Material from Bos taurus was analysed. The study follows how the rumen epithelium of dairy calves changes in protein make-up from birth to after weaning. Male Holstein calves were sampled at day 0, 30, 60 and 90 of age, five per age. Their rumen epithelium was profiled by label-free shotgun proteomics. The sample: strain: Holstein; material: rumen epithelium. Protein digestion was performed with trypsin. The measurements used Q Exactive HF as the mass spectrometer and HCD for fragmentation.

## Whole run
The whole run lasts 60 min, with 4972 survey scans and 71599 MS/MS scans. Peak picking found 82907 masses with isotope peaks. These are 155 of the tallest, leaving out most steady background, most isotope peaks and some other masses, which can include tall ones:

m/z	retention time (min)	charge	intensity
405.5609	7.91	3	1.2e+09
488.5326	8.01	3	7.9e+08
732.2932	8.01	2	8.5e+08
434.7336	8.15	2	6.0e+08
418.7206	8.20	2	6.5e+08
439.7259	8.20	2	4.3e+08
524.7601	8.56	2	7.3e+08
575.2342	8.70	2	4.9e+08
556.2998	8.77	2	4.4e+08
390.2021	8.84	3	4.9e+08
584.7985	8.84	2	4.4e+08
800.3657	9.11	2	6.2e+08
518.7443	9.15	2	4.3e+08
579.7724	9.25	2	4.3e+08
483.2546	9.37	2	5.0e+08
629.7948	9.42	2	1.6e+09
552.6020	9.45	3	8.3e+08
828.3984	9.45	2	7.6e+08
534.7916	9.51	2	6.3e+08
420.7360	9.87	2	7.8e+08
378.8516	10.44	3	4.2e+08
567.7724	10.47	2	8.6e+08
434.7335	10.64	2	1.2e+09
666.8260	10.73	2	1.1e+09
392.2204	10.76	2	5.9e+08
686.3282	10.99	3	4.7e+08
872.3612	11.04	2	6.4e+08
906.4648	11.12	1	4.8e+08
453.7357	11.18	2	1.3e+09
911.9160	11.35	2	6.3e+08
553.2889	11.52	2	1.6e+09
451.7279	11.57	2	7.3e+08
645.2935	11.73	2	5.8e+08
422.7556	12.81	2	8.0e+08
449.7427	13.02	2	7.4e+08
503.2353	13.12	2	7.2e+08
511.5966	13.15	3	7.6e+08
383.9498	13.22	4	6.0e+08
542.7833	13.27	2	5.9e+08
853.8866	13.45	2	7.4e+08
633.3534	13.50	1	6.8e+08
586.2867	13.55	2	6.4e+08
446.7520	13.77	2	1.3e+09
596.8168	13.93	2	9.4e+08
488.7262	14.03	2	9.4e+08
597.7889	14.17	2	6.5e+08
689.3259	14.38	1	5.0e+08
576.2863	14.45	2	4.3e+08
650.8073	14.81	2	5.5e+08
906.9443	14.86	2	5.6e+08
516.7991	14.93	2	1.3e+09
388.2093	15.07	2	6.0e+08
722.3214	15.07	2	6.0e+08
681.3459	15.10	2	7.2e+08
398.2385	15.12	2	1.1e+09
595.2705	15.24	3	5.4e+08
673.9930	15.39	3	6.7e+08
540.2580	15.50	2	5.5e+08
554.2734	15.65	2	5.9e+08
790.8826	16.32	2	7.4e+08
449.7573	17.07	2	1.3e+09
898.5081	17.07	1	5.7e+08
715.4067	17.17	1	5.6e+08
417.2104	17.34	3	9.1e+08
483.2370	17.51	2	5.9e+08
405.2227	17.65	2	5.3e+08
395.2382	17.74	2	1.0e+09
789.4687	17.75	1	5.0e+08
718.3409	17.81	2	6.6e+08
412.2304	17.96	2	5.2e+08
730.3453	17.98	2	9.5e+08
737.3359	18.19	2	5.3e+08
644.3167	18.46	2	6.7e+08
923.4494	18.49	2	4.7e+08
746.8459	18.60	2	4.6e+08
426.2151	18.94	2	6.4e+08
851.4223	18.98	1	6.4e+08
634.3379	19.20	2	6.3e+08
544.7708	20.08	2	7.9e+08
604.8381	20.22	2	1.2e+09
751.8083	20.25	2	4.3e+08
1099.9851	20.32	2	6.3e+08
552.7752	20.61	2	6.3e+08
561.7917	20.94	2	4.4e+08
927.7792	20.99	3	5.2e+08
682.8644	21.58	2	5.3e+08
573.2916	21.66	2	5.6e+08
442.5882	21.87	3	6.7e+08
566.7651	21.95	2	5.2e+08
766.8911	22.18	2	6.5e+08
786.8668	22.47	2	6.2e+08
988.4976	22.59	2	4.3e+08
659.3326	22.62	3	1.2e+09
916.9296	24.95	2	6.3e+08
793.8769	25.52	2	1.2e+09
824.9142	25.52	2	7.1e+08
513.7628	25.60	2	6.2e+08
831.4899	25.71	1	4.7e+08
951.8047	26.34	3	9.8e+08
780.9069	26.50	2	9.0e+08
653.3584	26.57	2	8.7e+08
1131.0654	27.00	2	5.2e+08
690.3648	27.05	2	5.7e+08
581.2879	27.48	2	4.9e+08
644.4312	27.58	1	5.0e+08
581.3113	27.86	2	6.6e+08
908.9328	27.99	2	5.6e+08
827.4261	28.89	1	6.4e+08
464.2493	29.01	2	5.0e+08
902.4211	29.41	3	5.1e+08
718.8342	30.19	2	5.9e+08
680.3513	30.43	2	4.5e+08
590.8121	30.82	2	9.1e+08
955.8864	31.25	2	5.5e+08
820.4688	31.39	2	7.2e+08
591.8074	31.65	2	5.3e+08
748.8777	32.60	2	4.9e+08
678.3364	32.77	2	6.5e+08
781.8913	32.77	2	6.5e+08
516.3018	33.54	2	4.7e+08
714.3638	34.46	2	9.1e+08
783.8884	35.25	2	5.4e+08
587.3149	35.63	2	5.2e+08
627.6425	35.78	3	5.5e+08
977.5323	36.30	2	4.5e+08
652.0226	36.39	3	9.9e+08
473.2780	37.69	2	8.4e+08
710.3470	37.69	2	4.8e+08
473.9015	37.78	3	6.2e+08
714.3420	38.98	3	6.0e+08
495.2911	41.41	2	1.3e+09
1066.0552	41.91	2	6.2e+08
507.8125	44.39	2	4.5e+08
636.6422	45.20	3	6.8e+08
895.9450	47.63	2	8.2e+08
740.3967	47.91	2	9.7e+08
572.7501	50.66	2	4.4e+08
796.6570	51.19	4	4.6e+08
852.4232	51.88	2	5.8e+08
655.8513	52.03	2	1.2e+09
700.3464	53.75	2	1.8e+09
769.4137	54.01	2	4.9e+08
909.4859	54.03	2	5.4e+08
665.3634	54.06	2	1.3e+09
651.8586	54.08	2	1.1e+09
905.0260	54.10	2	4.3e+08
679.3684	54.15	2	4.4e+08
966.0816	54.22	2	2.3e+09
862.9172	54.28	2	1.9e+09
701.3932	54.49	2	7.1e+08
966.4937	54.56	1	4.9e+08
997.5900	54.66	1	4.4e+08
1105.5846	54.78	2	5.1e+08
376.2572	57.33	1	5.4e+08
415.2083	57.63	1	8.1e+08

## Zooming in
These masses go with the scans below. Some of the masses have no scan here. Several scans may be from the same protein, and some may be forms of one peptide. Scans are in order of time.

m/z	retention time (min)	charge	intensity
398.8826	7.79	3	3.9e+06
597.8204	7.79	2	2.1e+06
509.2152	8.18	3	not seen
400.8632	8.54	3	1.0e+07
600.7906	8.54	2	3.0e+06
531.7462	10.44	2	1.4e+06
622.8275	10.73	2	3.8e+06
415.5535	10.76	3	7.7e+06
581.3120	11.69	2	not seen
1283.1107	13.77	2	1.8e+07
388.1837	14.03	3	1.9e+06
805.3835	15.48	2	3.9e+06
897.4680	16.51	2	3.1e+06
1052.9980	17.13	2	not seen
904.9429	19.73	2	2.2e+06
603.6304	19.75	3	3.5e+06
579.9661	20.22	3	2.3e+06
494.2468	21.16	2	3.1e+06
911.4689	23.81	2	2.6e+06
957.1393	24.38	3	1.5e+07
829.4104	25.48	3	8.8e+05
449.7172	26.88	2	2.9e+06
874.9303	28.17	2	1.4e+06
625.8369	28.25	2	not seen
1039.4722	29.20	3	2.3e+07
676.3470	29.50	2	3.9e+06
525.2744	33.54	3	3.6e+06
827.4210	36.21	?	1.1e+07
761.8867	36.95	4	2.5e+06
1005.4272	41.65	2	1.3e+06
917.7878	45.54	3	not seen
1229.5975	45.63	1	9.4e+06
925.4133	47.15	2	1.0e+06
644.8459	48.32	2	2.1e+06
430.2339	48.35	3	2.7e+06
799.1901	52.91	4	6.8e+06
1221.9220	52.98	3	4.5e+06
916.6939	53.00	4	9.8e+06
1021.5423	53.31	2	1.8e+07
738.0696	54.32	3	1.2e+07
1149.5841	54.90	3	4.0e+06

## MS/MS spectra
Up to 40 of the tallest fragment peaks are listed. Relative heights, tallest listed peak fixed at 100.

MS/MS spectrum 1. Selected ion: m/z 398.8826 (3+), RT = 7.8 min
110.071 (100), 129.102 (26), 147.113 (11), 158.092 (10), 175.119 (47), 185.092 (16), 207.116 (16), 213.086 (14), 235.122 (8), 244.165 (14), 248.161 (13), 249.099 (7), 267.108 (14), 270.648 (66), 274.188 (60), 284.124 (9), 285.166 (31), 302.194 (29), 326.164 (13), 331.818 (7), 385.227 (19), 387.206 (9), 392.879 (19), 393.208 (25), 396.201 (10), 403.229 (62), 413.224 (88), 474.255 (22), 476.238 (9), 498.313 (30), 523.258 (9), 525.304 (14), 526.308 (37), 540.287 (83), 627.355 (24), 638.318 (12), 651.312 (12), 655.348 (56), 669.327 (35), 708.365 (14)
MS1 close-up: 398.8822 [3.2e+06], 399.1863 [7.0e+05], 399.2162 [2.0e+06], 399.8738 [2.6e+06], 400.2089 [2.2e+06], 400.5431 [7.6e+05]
Ions assigned: 110.071: immonium H | 413.224: b3 | 540.287: y4 | 270.648: y4++ | 403.229: y3 | 274.188: y2 | 655.348: b5 | 175.119: y1 | 526.308: b4 | 669.327: y5 | 285.166: b2 | 498.313: a4 | 393.208: precursor-NH3+++ | 627.355: a5 | 392.879: precursor-H2O+++ | 385.227: a3 | 207.116: b3++ | 267.108: internal-EH | 326.164: y5-H2O++ | 638.318: b5-NH3 | 158.092: y1-NH3 | 396.201: b3-NH3 | 523.258: y4-NH3 | 249.099: internal-EH-H2O
Sequences that fit:
* RQQLEHEVR (prob. 0.99)

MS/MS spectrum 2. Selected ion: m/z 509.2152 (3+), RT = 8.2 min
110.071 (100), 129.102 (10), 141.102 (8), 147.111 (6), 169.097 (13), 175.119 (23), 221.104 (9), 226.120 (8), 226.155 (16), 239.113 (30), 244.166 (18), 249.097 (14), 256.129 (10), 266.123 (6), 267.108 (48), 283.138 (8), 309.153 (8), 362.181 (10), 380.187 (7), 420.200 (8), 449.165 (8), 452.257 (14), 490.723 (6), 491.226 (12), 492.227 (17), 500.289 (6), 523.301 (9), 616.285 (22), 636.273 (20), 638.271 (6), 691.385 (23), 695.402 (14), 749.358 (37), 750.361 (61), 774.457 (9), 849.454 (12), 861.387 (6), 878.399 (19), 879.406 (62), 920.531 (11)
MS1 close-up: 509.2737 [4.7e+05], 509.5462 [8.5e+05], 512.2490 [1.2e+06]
Ions assigned: 110.071: immonium H | 175.119: y1 | 616.285: y5 | 249.097: b2-NH3 | 283.138: internal-QGP | 420.200: b4 | 266.123: b2
Sequences that fit:
* HQGPC[Carbamidomethyl]DQSPSPC[Carbamidomethyl]R (prob. 0.90)

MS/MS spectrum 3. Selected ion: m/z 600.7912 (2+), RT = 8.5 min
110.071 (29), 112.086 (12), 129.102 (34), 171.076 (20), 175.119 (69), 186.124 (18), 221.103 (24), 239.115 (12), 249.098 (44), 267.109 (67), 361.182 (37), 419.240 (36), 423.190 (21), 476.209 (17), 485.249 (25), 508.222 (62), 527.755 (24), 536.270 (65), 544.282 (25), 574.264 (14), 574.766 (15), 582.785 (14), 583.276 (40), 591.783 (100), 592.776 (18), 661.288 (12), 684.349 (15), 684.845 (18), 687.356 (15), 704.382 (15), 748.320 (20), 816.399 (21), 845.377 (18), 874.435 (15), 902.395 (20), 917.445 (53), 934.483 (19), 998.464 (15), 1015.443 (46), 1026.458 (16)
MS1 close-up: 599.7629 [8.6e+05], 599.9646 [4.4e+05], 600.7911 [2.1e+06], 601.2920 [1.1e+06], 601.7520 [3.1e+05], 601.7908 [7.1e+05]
Ions assigned: 591.783: precursor-H2O++ | 175.119: y1 | 267.109: b2 | 536.270: y8++ | 917.445: y7-NH3 | 419.240: y3 | 110.071: immonium H | 527.755: y8-NH3++ | 816.399: y6-NH3 | 1026.458: b8 | 998.464: a8 | 704.382: y5 | 687.356: y5-NH3 | 112.086: immonium R-NH3 | 239.115: a2
Sequences that fit:
* EHTEERPFR (prob. 0.99)

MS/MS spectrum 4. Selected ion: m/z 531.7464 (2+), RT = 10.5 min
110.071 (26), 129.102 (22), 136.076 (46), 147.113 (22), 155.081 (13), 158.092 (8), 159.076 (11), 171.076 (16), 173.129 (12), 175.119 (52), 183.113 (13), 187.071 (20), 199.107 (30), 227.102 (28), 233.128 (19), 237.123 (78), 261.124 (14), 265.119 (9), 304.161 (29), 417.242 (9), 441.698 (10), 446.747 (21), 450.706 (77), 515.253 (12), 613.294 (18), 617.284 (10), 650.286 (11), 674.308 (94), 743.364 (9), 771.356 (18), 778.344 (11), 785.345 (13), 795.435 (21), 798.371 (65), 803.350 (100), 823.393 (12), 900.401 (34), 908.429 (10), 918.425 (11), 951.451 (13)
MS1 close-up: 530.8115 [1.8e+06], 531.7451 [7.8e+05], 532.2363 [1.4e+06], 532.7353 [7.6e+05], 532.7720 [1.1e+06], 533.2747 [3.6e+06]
Ions assigned: 237.123: a2 | 798.371: y7 | 175.119: y1 | 136.076: immonium Y | 613.294: y5 | 265.119: b2 | 158.092: y1-NH3
Sequences that fit:
* TYGQSTYSR (prob. 0.90)

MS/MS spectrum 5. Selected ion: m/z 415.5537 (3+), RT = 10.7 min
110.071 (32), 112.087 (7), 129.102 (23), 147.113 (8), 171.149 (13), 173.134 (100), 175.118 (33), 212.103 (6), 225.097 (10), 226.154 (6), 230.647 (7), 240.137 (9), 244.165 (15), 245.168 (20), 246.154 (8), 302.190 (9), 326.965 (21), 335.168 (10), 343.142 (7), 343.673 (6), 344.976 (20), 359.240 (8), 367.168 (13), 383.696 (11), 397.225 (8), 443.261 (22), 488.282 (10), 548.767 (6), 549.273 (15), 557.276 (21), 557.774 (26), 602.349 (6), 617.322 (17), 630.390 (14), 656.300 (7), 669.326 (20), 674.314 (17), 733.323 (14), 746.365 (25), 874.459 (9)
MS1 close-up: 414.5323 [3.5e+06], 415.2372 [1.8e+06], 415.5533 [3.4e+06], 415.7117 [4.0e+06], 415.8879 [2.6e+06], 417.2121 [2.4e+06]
Ions assigned: 175.118: y1 | 557.774: y9-NH3++ | 746.365: y6 | 557.276: y9-H2O++ | 617.322: y5 | 488.282: y4 | 874.459: y7 | 359.240: y3 | 246.154: y2 | 112.087: immonium R-NH3
Sequences that fit:
* IQEKEEELAR (prob. 0.99)

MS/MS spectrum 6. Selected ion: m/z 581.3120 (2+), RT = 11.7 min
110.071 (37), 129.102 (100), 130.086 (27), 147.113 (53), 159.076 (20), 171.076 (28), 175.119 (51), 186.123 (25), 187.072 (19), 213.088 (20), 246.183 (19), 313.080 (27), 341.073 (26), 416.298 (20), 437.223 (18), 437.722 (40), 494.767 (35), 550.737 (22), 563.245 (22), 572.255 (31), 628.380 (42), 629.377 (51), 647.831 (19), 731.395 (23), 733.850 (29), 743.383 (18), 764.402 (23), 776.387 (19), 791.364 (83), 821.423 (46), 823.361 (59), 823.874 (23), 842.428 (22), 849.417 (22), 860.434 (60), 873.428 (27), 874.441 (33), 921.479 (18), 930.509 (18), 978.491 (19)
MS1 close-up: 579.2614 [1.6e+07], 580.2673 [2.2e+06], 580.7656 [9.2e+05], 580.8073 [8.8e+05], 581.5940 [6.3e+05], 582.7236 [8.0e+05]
Ions assigned: 129.102: y1-H2O | 860.434: y8 | 147.113: y1 | 494.767: y9++ | 130.086: y1-NH3 | 731.395: y7 | 842.428: y8-H2O | 246.183: y2
Sequences that fit:
* ATKEDIDAAVK selected as M+1 (prob. 0.99)

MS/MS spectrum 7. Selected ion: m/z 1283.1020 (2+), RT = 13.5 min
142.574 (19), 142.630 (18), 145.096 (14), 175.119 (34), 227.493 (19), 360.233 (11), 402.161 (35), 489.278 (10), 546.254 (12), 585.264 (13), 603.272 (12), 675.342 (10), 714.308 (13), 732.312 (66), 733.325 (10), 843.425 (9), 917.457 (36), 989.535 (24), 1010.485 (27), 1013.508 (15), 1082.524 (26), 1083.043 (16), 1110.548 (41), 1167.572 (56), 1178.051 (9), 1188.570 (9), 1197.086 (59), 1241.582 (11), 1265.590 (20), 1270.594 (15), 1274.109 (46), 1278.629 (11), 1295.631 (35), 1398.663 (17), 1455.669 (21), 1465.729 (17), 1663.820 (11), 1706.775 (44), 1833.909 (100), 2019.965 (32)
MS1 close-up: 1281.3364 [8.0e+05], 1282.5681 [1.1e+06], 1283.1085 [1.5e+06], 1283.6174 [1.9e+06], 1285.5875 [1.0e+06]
Ions assigned: nothing assigned
Sequences that fit: unknown

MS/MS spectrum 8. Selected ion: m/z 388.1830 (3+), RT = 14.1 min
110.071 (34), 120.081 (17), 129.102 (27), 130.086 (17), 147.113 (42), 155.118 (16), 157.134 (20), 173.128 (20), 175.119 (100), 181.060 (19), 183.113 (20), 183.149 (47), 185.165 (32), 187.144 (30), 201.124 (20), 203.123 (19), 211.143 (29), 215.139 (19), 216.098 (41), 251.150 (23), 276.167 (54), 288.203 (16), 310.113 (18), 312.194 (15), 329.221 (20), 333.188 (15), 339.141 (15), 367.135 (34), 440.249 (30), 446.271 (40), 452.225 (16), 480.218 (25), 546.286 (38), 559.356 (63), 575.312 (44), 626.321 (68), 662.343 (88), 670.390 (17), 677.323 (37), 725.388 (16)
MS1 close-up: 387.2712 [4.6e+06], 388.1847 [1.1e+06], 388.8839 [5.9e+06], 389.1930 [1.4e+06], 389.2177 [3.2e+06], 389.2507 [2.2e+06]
Ions assigned: 147.113: y1 | 110.071: immonium H | 129.102: y1-H2O | 120.081: immonium F | 130.086: y1-NH3
Sequences that fit:
* STEFLEHGDK (prob. 0.60)
* something unlisted (prob. 0.40)

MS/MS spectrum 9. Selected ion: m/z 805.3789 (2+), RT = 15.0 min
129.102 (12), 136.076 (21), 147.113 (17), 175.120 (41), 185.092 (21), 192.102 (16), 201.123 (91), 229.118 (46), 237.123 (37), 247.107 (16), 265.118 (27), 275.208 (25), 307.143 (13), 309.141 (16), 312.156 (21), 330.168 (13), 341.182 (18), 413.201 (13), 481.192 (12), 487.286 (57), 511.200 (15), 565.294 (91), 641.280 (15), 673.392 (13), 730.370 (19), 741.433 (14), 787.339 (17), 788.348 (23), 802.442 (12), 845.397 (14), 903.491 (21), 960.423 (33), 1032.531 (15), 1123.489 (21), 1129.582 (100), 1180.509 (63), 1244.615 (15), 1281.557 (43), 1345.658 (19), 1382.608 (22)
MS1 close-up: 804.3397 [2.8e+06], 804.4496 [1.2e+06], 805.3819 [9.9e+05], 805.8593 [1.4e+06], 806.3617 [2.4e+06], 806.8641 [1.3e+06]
Ions assigned: 1129.582: y9 | 565.294: y9++ | 175.120: y1 | 237.123: a2 | 265.118: b2 | 903.491: y7 | 136.076: immonium Y | 1345.658: y11 | 247.107: b2-H2O | 1244.615: y10 | 1032.531: y8 | 673.392: y5 | 481.192: b4 | 802.442: y6
Sequences that fit:
* YTTDPETEKELQR (prob. 0.90)

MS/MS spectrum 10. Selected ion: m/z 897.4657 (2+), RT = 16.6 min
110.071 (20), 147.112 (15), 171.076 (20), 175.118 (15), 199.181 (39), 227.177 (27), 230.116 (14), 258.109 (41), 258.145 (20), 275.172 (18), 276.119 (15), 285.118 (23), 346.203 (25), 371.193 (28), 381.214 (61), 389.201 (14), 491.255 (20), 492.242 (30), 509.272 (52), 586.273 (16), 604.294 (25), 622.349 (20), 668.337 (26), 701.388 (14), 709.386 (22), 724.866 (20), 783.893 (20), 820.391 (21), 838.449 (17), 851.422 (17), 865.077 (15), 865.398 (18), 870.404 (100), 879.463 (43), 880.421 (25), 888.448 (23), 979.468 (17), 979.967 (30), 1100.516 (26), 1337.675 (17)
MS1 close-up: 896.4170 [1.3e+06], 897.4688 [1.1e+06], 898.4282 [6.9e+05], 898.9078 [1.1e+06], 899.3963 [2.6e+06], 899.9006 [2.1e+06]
Ions assigned: 199.181: a2 | 227.177: b2 | 668.337: b11++ | 604.294: b10++ | 346.203: y3 | 888.448: precursor-H2O++ | 724.866: b12++ | 258.145: y2-NH3 | 110.071: immonium H | 275.172: y2 | 1337.675: y11 | 838.449: y7 | 147.112: y1 | 701.388: y6
Sequences that fit:
* LITQ[Deamidated]TFNHHNQLAQK (prob. 0.75)
* LITQTFN[Deamidated]HHNQLAQK (prob. 0.15)
* LITQTFNHHNQLAQK selected as M+1 (prob. 0.05)

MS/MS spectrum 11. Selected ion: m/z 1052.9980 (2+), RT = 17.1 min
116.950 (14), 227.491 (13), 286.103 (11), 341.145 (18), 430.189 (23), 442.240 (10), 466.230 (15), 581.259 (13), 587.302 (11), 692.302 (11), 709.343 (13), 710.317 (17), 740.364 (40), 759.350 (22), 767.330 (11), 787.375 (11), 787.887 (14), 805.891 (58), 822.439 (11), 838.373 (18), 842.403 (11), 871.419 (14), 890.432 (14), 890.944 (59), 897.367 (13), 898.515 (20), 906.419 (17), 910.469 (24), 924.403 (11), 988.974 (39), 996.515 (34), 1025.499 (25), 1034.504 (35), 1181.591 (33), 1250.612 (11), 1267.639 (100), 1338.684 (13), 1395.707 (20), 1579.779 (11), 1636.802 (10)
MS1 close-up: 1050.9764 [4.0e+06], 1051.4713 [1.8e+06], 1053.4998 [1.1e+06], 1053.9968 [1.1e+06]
Ions assigned: 1267.639: y13 | 988.974: y22++ | 996.515: y10 | 1395.707: y15 | 838.373: b11 | 341.145: internal-PGAD | 710.317: b9 | 1338.684: y14 | 1579.779: y17 | 286.103: internal-DGP[Oxidation] | 1250.612: y13-NH3 | 767.330: b10 | 692.302: b9-H2O | 1636.802: y18
Sequences that fit:
* GAPGADGP[Oxidation]AGAP[Oxidation]GTP[Oxidation]GPQGIAGQR (prob. 0.35)
* something unlisted (prob. 0.65)

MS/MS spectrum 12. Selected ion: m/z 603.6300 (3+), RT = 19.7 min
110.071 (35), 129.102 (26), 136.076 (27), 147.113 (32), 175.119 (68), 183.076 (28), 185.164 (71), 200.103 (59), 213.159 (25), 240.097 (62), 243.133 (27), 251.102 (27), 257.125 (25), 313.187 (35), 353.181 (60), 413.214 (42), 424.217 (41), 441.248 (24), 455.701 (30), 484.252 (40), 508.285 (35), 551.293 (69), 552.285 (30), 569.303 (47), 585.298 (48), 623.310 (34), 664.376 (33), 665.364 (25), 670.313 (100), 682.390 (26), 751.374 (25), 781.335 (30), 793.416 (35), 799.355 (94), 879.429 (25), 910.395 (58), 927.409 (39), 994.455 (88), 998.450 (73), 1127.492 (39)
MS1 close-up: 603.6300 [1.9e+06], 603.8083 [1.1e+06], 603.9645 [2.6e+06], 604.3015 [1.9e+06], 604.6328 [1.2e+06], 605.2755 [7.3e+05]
Ions assigned: 670.313: y6 | 799.355: y7 | 998.450: y9 | 551.293: b5-H2O | 240.097: b2-NH3 | 353.181: b3-NH3 | 200.103: internal-AQ | 910.395: y8-NH3 | 569.303: b5 | 413.214: y3 | 424.217: b4-NH3 | 484.252: y4 | 1127.492: y10 | 927.409: y8 | 313.187: internal-QLA | 793.416: b7-H2O | 110.071: immonium H | 664.376: b6-H2O | 147.113: y1 | 552.285: b5-NH3 | 455.701: y8-NH3++ | 781.335: y7-H2O | 243.133: internal-LE | 682.390: b6 | 129.102: y1-H2O | 665.364: b6-NH3 | 257.125: b2 | 441.248: b4
Sequences that fit:
* QQLAQLEAQEGEAHEK (prob. 0.99)

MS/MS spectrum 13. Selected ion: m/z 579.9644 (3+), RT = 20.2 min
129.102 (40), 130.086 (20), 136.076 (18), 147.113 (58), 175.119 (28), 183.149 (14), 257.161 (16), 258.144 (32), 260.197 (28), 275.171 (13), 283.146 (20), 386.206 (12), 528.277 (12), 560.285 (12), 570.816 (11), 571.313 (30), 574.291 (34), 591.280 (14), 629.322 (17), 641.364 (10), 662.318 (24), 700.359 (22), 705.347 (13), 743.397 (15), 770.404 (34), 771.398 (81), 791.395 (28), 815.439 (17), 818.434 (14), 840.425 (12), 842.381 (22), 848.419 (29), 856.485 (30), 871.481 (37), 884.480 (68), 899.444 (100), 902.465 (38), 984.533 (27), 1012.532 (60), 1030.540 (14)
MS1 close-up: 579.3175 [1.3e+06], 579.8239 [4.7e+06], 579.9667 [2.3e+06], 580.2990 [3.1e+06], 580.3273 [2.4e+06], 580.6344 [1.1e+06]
Ions assigned: 574.291: precursor-NH3+++ | 791.395: y13++ | 175.119: y1 | 842.381: y7
Sequences that fit:
* RPEMLLRPESC[Carbamidomethyl]PPR (prob. 0.60)
* LGAPENSGISTLEHGQK (prob. 0.05)
* something unlisted (prob. 0.35)
The fragments do not clearly separate these candidates.

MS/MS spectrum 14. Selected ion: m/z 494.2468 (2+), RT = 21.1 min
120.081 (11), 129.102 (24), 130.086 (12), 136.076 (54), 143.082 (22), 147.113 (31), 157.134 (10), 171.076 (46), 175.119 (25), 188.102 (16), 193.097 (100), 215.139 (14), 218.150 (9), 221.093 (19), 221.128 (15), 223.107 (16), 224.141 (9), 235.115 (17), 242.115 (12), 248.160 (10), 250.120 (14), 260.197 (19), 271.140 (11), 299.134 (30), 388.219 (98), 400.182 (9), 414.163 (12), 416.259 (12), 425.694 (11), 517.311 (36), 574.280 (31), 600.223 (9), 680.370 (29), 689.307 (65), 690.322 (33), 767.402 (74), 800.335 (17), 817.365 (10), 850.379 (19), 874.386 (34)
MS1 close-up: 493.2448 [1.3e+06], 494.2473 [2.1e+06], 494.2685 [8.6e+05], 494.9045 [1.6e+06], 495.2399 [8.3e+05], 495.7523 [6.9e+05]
Ions assigned: 193.097: a2 | 767.402: y6 | 136.076: immonium Y | 517.311: y4 | 680.370: y5 | 175.119: y1 | 221.093: b2 | 416.259: y3 | 414.163: internal-YSY
Sequences that fit:
* GYSYTLQR (prob. 0.99)

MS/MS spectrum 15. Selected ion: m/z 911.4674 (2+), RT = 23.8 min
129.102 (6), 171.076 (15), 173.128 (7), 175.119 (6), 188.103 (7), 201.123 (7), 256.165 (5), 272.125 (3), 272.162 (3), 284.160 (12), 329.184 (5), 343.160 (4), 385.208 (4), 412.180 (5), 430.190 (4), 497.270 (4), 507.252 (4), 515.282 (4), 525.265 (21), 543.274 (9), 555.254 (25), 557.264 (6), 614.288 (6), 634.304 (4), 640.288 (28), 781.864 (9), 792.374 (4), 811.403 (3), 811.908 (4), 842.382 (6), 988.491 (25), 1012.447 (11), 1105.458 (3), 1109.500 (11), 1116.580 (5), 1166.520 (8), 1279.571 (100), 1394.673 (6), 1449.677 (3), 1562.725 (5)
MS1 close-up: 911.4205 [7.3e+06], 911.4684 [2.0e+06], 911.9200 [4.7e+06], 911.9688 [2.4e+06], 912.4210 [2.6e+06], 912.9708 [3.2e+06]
Ions assigned: 988.491: y10 | 525.265: b6-H2O | 284.160: internal-PVS | 543.274: b6 | 173.128: a2 | 201.123: b2 | 1394.673: y13 | 129.102: y1-H2O | 329.184: b4 | 1116.580: y11 | 792.374: y8 | 343.160: internal-AGVD | 811.908: y16++ 13C | 515.282: a6 | 634.304: y6 | 811.403: y16++ | 272.125: internal-GVD | 272.162: b3
Sequences that fit:
* SLAGVDYKPVSATGAEEK (prob. 0.99)

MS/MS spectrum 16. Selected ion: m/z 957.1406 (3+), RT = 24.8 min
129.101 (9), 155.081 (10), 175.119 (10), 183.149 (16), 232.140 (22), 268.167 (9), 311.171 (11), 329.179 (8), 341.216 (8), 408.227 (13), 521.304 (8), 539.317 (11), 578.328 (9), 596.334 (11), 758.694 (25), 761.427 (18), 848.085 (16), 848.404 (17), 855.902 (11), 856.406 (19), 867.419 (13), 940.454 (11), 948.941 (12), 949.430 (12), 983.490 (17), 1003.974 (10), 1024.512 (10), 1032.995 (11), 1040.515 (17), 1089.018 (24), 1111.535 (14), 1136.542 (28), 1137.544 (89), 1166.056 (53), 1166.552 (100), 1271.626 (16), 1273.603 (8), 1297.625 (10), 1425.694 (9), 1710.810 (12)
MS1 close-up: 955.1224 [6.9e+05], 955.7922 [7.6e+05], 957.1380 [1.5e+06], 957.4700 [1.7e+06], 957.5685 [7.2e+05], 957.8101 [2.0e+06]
Ions assigned: 1166.552: y27++ 13C | 1137.544: y26++ | 1166.056: y27++ | 1089.018: y25++ | 856.406: y19++ 13C | 1040.515: y12 | 983.490: y11 | 1111.535: y13 | 408.227: b5-H2O | 1710.810: y19 | 539.317: b6 | 596.334: b7 | 311.171: b4-H2O | 855.902: y19++ | 1297.625: y15 | 175.119: y1 | 1003.974: y23++ | 155.081: internal-GP | 1425.694: y16 | 268.167: internal-GPI | 578.328: b7-H2O | 521.304: b6-H2O | 329.179: b4
Sequences that fit:
* GLTGPIGPP[Oxidation]GPAGAP[Oxidation]GDKGEAGP[Oxidation]SGPAGPTGAR (prob. 0.15)
* GLTGPIGPP[Oxidation]GPAGAP[Oxidation]GDKGEAGPSGPAGP[Oxidation]TGAR (prob. 0.15)
* GLTGPIGPP[Oxidation]GPAGAP[Oxidation]GDKGEAGPSGP[Oxidation]AGPTGAR (prob. 0.15)
* something unlisted (prob. 0.55)
The site of the modification is ambiguous.

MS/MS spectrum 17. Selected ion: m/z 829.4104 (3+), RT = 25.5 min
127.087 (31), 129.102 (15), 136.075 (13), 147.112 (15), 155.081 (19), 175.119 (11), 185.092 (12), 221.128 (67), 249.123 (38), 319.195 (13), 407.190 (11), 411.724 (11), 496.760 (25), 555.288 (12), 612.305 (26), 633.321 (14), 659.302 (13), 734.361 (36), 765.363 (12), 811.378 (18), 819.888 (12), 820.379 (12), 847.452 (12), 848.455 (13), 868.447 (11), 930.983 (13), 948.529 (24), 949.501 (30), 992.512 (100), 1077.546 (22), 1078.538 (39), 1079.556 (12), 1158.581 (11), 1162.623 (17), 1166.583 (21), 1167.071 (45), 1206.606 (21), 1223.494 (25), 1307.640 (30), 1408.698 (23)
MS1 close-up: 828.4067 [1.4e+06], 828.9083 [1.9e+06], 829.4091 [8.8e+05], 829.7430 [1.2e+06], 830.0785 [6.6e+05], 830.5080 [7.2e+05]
Ions assigned: 992.512: y10 | 127.087: a2 | 612.305: y6 | 496.760: y10++ | 1166.583: y25++ | 1206.606: y26-NH3++ | 155.081: b2 | 1162.623: y12 | 555.288: y5 | 411.724: y8++ | 175.119: y1
Sequences that fit:
* GPP[Oxidation]GSAGSP[Oxidation]GKDGLNGLP[Oxidation]GPIGP[Oxidation]P[Oxidation]GPR (prob. 0.15)
* GPP[Oxidation]GSAGSP[Oxidation]GKDGLNGLP[Oxidation]GPIGPP[Oxidation]GP[Oxidation]R (prob. 0.15)
* something unlisted (prob. 0.70)
The site of the modification is ambiguous.

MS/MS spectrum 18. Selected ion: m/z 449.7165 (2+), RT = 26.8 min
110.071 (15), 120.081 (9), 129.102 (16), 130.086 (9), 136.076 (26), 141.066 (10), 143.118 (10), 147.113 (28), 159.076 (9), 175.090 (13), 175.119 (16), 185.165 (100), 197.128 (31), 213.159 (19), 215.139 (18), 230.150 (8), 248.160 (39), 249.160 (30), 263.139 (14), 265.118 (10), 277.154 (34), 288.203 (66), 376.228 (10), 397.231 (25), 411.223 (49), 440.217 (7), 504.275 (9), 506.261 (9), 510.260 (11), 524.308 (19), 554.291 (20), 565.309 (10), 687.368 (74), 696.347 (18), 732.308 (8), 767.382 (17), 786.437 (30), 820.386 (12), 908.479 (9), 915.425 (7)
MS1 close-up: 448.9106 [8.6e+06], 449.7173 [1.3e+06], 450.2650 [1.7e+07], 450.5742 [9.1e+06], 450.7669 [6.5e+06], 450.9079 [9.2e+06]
Ions assigned: 288.203: y2 | 136.076: immonium Y | 696.347: y5 | 767.382: y6 | 175.119: y1 | 175.090: a2 | 565.309: y4
Sequences that fit:
* MAMYNLR (prob. 0.99)
Looks chimeric with: IVYLYTK, 2+, precursor 450.27. Ions: 147.113: y1 | 213.159: b2 | 248.160: y2 | 411.223: y3 | 524.308: y4 | 687.368: y5 | 786.437: y6

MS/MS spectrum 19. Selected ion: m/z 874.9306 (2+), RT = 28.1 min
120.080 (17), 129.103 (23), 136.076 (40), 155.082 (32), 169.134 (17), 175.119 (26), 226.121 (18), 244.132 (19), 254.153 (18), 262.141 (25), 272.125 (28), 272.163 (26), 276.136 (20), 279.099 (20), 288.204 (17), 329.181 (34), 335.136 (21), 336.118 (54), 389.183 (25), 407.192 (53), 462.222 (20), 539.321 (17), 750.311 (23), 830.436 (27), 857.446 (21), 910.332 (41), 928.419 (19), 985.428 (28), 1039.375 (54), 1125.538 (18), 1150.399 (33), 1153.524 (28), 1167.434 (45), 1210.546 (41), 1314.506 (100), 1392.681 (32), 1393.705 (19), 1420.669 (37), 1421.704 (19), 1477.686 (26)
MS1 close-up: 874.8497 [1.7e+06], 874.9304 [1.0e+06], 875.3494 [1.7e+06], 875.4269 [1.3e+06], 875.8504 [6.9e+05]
Ions assigned: 1210.546: b14 | 1420.669: b16 | 329.181: y4 | 1392.681: a16 | 1153.524: b13 | 985.428: b11 | 272.163: y3 | 1477.686: b17 | 928.419: b10 | 539.321: y6
Sequences that fit:
* SGDRGETGPAGPAGPIGPVG (prob. 0.90)

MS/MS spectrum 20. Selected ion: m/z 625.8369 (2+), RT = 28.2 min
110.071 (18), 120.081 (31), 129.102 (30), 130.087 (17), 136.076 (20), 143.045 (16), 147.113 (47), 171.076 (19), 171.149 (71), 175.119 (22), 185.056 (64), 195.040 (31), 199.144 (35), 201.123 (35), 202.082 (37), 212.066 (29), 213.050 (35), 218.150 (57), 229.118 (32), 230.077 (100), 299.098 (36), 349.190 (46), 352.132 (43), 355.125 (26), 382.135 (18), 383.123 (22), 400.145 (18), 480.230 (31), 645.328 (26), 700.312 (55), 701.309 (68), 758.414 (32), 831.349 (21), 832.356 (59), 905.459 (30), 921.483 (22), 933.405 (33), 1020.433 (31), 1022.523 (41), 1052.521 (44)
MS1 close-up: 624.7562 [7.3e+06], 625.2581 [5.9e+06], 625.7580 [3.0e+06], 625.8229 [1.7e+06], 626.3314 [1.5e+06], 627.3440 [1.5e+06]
Ions assigned: 171.149: a2 | 147.113: y1 | 1052.521: y9 | 199.144: b2 | 120.081: immonium F | 129.102: y1-H2O | 905.459: y8 | 130.087: y1-NH3
Sequences that fit:
* VVFSESVQVEK (prob. 0.90)
Looks chimeric with: VETYLNENLR, 2+, precursor 625.82. Ions: 175.119: y1 | 229.118: b2 | 645.328: y5 | 758.414: y6 | 921.483: y7 | 1022.523: y8

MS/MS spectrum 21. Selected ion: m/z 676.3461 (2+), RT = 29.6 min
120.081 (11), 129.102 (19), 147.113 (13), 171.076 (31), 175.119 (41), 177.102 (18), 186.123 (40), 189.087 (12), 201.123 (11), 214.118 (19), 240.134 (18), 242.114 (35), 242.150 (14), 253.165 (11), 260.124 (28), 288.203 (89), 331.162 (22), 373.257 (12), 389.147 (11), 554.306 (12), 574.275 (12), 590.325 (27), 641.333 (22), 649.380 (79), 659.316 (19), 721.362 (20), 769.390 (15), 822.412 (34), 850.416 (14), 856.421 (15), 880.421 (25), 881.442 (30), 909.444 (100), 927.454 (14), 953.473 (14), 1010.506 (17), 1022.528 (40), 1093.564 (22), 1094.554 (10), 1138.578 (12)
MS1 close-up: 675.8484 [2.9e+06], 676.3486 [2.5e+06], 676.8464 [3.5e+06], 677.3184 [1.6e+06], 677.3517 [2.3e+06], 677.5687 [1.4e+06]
Ions assigned: nothing assigned
Sequences that fit: no confident match

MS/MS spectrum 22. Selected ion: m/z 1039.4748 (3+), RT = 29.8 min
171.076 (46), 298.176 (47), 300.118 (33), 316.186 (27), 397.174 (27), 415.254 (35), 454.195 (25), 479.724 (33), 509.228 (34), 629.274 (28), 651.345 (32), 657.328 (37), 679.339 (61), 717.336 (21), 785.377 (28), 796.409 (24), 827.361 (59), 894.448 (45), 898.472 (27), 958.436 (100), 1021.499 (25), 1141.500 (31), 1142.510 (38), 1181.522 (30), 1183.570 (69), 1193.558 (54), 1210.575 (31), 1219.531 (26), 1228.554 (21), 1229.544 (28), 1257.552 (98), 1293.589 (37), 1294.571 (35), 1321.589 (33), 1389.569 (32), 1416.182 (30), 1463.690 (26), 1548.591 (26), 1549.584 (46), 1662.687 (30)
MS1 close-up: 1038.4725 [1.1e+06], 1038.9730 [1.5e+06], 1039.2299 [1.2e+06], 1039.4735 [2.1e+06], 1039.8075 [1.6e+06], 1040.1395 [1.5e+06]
Ions assigned: 958.436: y10 | 1257.552: y13 | 679.339: b8 | 827.361: y17++ | 1193.558: y13-CH4SO | 1142.510: y23++ | 479.724: y10++ | 300.118: internal-P[Oxidation]GE | 651.345: a8 | 629.274: y13++ | 397.174: internal-PP[Oxidation]GE | 1219.531: y25++ | 1463.690: b16 | 717.336: y7
Sequences that fit:
* GLP[Oxidation]GPP[Oxidation]GAPGP[Oxidation]QGFQGPP[Oxidation]GEP[Oxidation]GEP[Oxidation]GASGPM[Oxidation]GPR (prob. 0.25)
* GLP[Oxidation]GP[Oxidation]PGAP[Oxidation]GPQGFQGPP[Oxidation]GEP[Oxidation]GEP[Oxidation]GASGPM[Oxidation]GPR (prob. 0.10)
* something unlisted (prob. 0.65)
The site of the modification is ambiguous.

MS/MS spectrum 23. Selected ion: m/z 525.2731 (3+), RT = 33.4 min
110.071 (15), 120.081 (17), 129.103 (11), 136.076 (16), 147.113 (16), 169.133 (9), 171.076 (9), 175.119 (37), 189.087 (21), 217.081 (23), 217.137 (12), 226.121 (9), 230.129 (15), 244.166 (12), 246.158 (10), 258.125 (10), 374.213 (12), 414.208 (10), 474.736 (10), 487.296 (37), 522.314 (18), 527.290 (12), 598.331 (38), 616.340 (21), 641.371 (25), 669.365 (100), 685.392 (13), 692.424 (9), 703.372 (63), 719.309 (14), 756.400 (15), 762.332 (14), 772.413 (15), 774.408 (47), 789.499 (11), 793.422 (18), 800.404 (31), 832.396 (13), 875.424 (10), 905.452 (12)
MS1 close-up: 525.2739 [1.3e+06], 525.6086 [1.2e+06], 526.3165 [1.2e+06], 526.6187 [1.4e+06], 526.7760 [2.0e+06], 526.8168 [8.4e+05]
Ions assigned: 669.365: b6 | 703.372: y6 | 774.408: y7 | 598.331: b5 | 487.296: y4 | 175.119: y1 | 800.404: b7 | 641.371: a6 | 217.081: internal-SE | 189.087: internal-SE-CO | 616.340: y5 | 756.400: y7-H2O | 772.413: a7 | 374.213: y3 | 527.290: b4 | 905.452: y8 | 246.158: y2 | 414.208: b3
Sequences that fit:
* RQELAAMASELQAR (prob. 0.99)

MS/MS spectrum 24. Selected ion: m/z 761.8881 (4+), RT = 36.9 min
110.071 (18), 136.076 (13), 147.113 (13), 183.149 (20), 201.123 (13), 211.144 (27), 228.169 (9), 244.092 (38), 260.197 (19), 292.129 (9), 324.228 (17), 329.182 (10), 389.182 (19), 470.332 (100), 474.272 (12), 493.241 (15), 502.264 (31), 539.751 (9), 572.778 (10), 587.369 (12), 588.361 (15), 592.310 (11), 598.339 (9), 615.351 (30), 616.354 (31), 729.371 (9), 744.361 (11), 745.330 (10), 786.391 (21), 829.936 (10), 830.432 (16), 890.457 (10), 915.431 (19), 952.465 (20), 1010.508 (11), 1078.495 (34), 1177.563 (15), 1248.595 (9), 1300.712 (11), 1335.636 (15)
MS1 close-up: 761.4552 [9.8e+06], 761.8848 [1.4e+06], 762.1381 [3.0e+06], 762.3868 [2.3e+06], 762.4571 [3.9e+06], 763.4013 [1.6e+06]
Ions assigned: 244.092: b3 | 1078.495: y9 | 786.391: y7 | 389.182: y3-NH3 | 915.431: y8 | 110.071: immonium H | 324.228: internal-PLL | 830.432: y15++ 13C | 493.241: y4 | 1177.563: y10 | 1335.636: y12 | 147.113: y1 | 136.076: immonium Y | 592.310: y5 | 829.936: y15++ | 890.457: b17-NH3++ | 539.751: y9++ | 1248.595: y11 | 729.371: y6 | 228.169: y2-H2O
Sequences that fit:
* GADINAP[Oxidation]DKHHITPLLSAVYEGHVSC[Carbamidomethyl]VK (prob. 0.30)
* something unlisted (prob. 0.70)

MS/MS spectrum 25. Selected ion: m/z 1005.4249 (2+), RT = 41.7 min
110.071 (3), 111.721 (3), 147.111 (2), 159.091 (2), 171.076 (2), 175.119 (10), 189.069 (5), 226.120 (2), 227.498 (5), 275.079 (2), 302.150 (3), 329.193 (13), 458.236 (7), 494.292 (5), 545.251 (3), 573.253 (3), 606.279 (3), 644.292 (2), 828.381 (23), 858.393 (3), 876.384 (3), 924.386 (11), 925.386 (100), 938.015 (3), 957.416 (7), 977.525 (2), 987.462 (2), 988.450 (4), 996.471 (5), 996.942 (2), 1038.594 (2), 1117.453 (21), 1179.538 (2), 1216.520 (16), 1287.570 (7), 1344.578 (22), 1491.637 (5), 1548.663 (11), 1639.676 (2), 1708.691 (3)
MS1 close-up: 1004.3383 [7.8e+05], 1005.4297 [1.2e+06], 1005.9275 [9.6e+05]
Ions assigned: 828.381: y8 | 1344.578: y13 | 1117.453: y10 | 1216.520: y11 | 329.193: y3 | 1548.663: y15 | 175.119: y1 | 458.236: y4 | 1287.570: y12 | 957.416: y9 | 1491.637: y14 | 189.069: b2 | 302.150: b3 | 1708.691: y16 | 573.253: y5 | 644.292: y6
Sequences that fit:
* GMLC[Carbamidomethyl]GFGAVC[Carbamidomethyl]EPSADEPGR (prob. 0.99)

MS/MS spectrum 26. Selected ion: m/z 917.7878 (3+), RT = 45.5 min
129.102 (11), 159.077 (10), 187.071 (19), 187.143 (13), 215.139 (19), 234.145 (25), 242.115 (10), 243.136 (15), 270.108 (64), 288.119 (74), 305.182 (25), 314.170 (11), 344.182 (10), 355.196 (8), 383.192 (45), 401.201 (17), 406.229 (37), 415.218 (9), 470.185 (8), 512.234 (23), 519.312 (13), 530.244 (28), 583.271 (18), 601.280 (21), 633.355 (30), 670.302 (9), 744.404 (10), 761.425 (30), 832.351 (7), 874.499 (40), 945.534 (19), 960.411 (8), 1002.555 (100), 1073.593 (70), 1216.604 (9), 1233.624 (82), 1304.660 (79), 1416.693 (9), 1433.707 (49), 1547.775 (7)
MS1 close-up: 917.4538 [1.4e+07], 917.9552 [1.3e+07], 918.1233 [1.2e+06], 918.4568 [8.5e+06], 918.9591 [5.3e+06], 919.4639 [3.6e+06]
Ions assigned: 129.102: y1-H2O | 670.302: y5
Sequences that fit:
* KVPDPALEESFQQAQQTLAEEQHK (prob. 0.60)
* something unlisted (prob. 0.40)
Looks chimeric with: DATLEAC[Carbamidomethyl]AGALQNLTASK, 2+, precursor 917.45. Ions: 187.071: b2 | 234.145: y2 | 288.119: b3 | 305.182: y3 | 401.201: b4 | 406.229: y4 | 519.312: y5 | 530.244: b5 | 601.280: b6 | 633.355: y6 | 832.351: b8 | 874.499: y8 | 945.534: y9 | 960.411: b10 | 1002.555: y10 | 1073.593: y11 | 1233.624: y12 | 1304.660: y13 | 1433.707: y14

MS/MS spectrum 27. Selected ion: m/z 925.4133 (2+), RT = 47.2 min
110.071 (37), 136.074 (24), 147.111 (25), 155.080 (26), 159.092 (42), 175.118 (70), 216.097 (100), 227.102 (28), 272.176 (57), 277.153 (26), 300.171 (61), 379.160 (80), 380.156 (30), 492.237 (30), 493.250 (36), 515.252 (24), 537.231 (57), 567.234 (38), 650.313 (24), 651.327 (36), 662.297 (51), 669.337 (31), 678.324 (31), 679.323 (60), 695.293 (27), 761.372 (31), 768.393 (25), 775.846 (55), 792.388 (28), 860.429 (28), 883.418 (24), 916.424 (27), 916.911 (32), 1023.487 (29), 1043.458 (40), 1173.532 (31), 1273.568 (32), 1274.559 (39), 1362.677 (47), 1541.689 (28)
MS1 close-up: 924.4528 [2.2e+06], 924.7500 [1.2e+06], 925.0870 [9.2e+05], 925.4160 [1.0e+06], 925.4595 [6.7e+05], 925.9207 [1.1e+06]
Ions assigned: 175.118: y1 | 662.297: y6 | 1362.677: y12 | 916.911: precursor-NH3++ | 761.372: y7 | 1023.487: y9 | 860.429: y8 | 916.424: precursor-H2O++ | 136.074: immonium Y
Sequences that fit:
* C[Pyro-carbamidomethyl]ESQPELYVVAQGAC[Carbamidomethyl]R (prob. 0.35)
* something unlisted (prob. 0.65)

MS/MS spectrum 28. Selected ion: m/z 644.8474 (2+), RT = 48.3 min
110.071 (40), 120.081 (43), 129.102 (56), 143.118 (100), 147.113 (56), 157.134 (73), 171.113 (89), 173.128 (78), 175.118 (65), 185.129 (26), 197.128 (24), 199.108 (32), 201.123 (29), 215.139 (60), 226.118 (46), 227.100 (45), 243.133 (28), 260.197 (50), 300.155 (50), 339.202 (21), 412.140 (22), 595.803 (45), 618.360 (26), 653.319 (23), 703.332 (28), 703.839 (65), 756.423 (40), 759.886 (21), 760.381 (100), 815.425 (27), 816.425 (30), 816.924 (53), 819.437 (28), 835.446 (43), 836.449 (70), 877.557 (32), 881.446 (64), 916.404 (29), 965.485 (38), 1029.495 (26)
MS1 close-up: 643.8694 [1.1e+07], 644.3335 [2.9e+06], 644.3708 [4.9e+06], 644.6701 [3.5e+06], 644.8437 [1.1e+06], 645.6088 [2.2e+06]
Ions assigned: 147.113: y1 | 129.102: y1-H2O | 260.197: y2 | 120.081: immonium F | 110.071: immonium H | 877.557: y7 | 1029.495: b8 | 412.140: b3
Sequences that fit:
* C[Carbamidomethyl]NHPFLFLIK (prob. 0.90)

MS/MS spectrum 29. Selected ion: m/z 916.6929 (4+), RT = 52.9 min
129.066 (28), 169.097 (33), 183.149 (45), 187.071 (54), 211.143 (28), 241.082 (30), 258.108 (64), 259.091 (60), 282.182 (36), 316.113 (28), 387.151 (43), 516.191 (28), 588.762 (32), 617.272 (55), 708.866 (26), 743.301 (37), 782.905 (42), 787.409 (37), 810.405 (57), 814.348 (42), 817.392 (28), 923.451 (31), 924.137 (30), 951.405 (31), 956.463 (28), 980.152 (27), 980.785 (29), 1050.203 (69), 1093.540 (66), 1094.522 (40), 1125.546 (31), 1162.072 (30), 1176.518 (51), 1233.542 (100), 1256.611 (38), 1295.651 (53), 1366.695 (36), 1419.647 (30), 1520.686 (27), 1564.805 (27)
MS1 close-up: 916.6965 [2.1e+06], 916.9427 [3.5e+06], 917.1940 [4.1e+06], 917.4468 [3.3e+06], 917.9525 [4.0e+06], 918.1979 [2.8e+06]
Ions assigned: 1233.542: y11 | 1050.203: y30+++ | 1093.540: y21++ | 258.108: b3 | 259.091: internal-EE | 617.272: y11++ | 187.071: internal-GE | 1176.518: y10 | 183.149: internal-PL-CO | 387.151: b4 | 814.348: y7 | 743.301: y6 | 282.182: internal-PLA | 169.097: internal-PA | 588.762: y10++ | 951.405: y8 | 923.451: y17++ | 1162.072: y22++ | 1419.647: y13 | 241.082: internal-EE-H2O | 211.143: internal-PL | 817.392: y15++ | 516.191: b5 | 129.066: b2 | 316.113: internal-GEE | 956.463: y27+++ | 1520.686: y14 | 980.152: y28+++
Sequences that fit:
* AGEEEPLAVAWSTHGPADLVLTSVGPQHAGTYSC[Carbamidomethyl]R (prob. 0.99)

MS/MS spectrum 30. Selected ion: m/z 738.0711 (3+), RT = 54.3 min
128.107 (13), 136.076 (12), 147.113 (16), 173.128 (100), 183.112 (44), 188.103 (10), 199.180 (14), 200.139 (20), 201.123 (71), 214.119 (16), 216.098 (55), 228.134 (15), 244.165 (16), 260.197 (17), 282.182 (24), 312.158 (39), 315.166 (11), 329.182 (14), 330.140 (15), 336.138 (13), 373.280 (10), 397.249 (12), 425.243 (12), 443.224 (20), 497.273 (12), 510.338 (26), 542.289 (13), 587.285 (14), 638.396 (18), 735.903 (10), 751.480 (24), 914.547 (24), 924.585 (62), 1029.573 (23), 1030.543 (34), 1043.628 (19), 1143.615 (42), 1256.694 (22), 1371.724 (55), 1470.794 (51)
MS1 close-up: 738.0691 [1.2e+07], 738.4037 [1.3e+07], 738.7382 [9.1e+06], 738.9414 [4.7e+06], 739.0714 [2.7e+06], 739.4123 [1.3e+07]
Ions assigned: 173.128: a2 | 201.123: b2 | 1371.724: y11 | 216.098: internal-NT | 1470.794: y12 | 183.112: b2-H2O | 1143.615: y9 | 510.338: y4 | 914.547: y7 | 282.182: b3-H2O | 751.480: y6 | 1029.573: y8 | 1256.694: y10 | 200.139: internal-NI-CO | 443.224: internal-NTNI | 638.396: y5 | 260.197: y2 | 147.113: y1 | 214.119: internal-VN | 228.134: internal-NI | 330.140: internal-NTN | 329.182: internal-TNI | 497.273: b5-H2O | 136.076: immonium Y | 315.166: internal-TVN | 188.103: internal-NT-CO | 373.280: y3 | 735.903: y12++
Sequences that fit:
* VTVNTNIVDLNDYLQHILK (prob. 0.99)

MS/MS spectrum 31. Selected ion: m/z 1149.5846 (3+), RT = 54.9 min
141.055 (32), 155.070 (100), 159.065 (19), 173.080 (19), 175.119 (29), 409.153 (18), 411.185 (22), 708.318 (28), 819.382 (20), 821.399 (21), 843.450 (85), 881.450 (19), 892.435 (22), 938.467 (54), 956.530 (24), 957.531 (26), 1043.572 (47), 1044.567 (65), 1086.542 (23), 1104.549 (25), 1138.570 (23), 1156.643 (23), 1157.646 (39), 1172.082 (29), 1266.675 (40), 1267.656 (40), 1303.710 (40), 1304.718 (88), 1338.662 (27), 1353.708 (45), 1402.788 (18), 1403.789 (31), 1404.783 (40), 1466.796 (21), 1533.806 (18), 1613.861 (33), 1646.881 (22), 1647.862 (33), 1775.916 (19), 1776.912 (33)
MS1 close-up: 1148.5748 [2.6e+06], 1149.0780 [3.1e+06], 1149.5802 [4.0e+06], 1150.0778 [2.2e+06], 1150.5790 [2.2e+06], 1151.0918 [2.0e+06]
Ions assigned: 938.467: y8 | 175.119: y1 | 1172.082: y22++ | 1338.662: y12 | 1104.549: b10 | 1138.570: y10 | 1086.542: b10-H2O | 881.450: y7
Sequences that fit:
* LTAPAVC[Carbamidomethyl]FMIPPTDPEALALAESLGSQYQSLR (prob. 0.60)
* something unlisted (prob. 0.40)
Looks chimeric with: NNNDNIFLSPLSISTAFAMTK, 2+, precursor 1149.58. Ions: 1266.675: y12 | 1353.708: y13 | 1466.796: y14 | 1613.861: y15

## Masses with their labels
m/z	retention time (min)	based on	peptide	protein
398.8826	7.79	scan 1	RQQLEHEVR	PPL
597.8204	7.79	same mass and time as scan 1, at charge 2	RQQLEHEVR	PPL
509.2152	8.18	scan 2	HQGPC[Carbamidomethyl]DQSPSPC[Carbamidomethyl]R	AGRN
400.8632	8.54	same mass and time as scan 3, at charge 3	EHTEERPFR	SERPINB6
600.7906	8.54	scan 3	EHTEERPFR	SERPINB6
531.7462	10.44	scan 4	TYGQSTYSR	PSMC2
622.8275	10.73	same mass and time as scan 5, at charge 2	IQEKEEELAR	PPL
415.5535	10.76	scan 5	IQEKEEELAR	PPL
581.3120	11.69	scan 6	ATKEDIDAAVK selected as M+1	EPRS1
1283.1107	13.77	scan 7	no label	-
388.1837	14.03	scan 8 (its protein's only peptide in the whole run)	STEFLEHGDK (uncertain)	Uncharacterized protein C5orf46 homolog (Q3T146), if the peptide is right (rests on one peptide)
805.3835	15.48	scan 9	YTTDPETEKELQR	PPL
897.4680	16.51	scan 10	LITQ[Deamidated]TFNHHNQLAQK (modification uncertain)	NUDC
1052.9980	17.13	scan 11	GAPGADGP[Oxidation]AGAP[Oxidation]GTP[Oxidation]GPQGIAGQR (only a guess)	COL1A1, if the peptide is right
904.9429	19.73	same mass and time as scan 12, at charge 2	QQLAQLEAQEGEAHEK	PPL
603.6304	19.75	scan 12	QQLAQLEAQEGEAHEK	PPL
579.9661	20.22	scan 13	RPEMLLRPESC[Carbamidomethyl]PPR (uncertain)	AGRN, if the peptide is right
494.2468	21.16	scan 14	GYSYTLQR	PPL
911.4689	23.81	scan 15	SLAGVDYKPVSATGAEEK	EPRS1
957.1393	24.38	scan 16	GLTGPIGPP[Oxidation]GPAGAP[Oxidation]GDKGEAGP[Oxidation]SGPAGPTGAR (only a guess)	COL1A1, if the peptide is right
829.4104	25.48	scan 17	GPP[Oxidation]GSAGSP[Oxidation]GKDGLNGLP[Oxidation]GPIGP[Oxidation]P[Oxidation]GPR (only a guess)	COL1A1, if the peptide is right
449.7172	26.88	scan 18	MAMYNLR	LOX
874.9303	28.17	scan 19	SGDRGETGPAGPAGPIGPVG	COL1A1
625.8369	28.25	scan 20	VVFSESVQVEK	PPL
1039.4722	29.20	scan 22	GLP[Oxidation]GPP[Oxidation]GAPGP[Oxidation]QGFQGPP[Oxidation]GEP[Oxidation]GEP[Oxidation]GASGPM[Oxidation]GPR (only a guess)	COL1A1, if the peptide is right
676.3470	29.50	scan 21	no label	-
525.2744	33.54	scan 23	RQELAAMASELQAR	PPL
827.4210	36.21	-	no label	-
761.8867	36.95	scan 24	GADINAP[Oxidation]DKHHITPLLSAVYEGHVSC[Carbamidomethyl]VK (only a guess)	MTPN, if the peptide is right
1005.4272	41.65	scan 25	GMLC[Carbamidomethyl]GFGAVC[Carbamidomethyl]EPSADEPGR	AGRN
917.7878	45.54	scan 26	KVPDPALEESFQQAQQTLAEEQHK (uncertain)	PPL, if the peptide is right
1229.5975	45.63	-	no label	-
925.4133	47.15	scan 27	C[Pyro-carbamidomethyl]ESQPELYVVAQGAC[Carbamidomethyl]R (only a guess)	AGRN, if the peptide is right
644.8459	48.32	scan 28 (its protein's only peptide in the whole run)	C[Carbamidomethyl]NHPFLFLIK	Serpin domain-containing protein (A0AAA9S3X6) (rests on one peptide)
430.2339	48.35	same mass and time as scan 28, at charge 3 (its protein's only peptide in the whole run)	C[Carbamidomethyl]NHPFLFLIK	Serpin domain-containing protein (A0AAA9S3X6) (rests on one peptide)
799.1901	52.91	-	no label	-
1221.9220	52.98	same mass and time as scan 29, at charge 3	AGEEEPLAVAWSTHGPADLVLTSVGPQHAGTYSC[Carbamidomethyl]R	A1BG
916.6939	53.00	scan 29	AGEEEPLAVAWSTHGPADLVLTSVGPQHAGTYSC[Carbamidomethyl]R	A1BG
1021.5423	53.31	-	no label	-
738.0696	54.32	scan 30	VTVNTNIVDLNDYLQHILK	COPB1
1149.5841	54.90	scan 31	LTAPAVC[Carbamidomethyl]FMIPPTDPEALALAESLGSQYQSLR (uncertain)	PPL, if the peptide is right

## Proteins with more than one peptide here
- Scans 1, 5, 9, 12, 14, 20 and 23: 7 peptides of Periplakin (PPL, F1N2K8). These scans cover residues 531-538, 764-777, 1018-1026, 1350-1362, 1448-1457, 1537-1552 and 1611-1621 of its 1871 residues. Scans 26 and 31 may belong here too.
- Scans 2 and 25: 2 peptides of Agrin (AGRN, A0A3Q1LTY7). These scans cover residues 176-194 and 459-471 of its 2068 residues. Scans 13 and 27 may belong here too.
- Scans 6 and 15: 2 peptides of Bifunctional glutamate/proline--tRNA ligase (EPRS1, A0AAA9TMZ2). These scans cover residues 778-788 and 950-967 of its 1518 residues.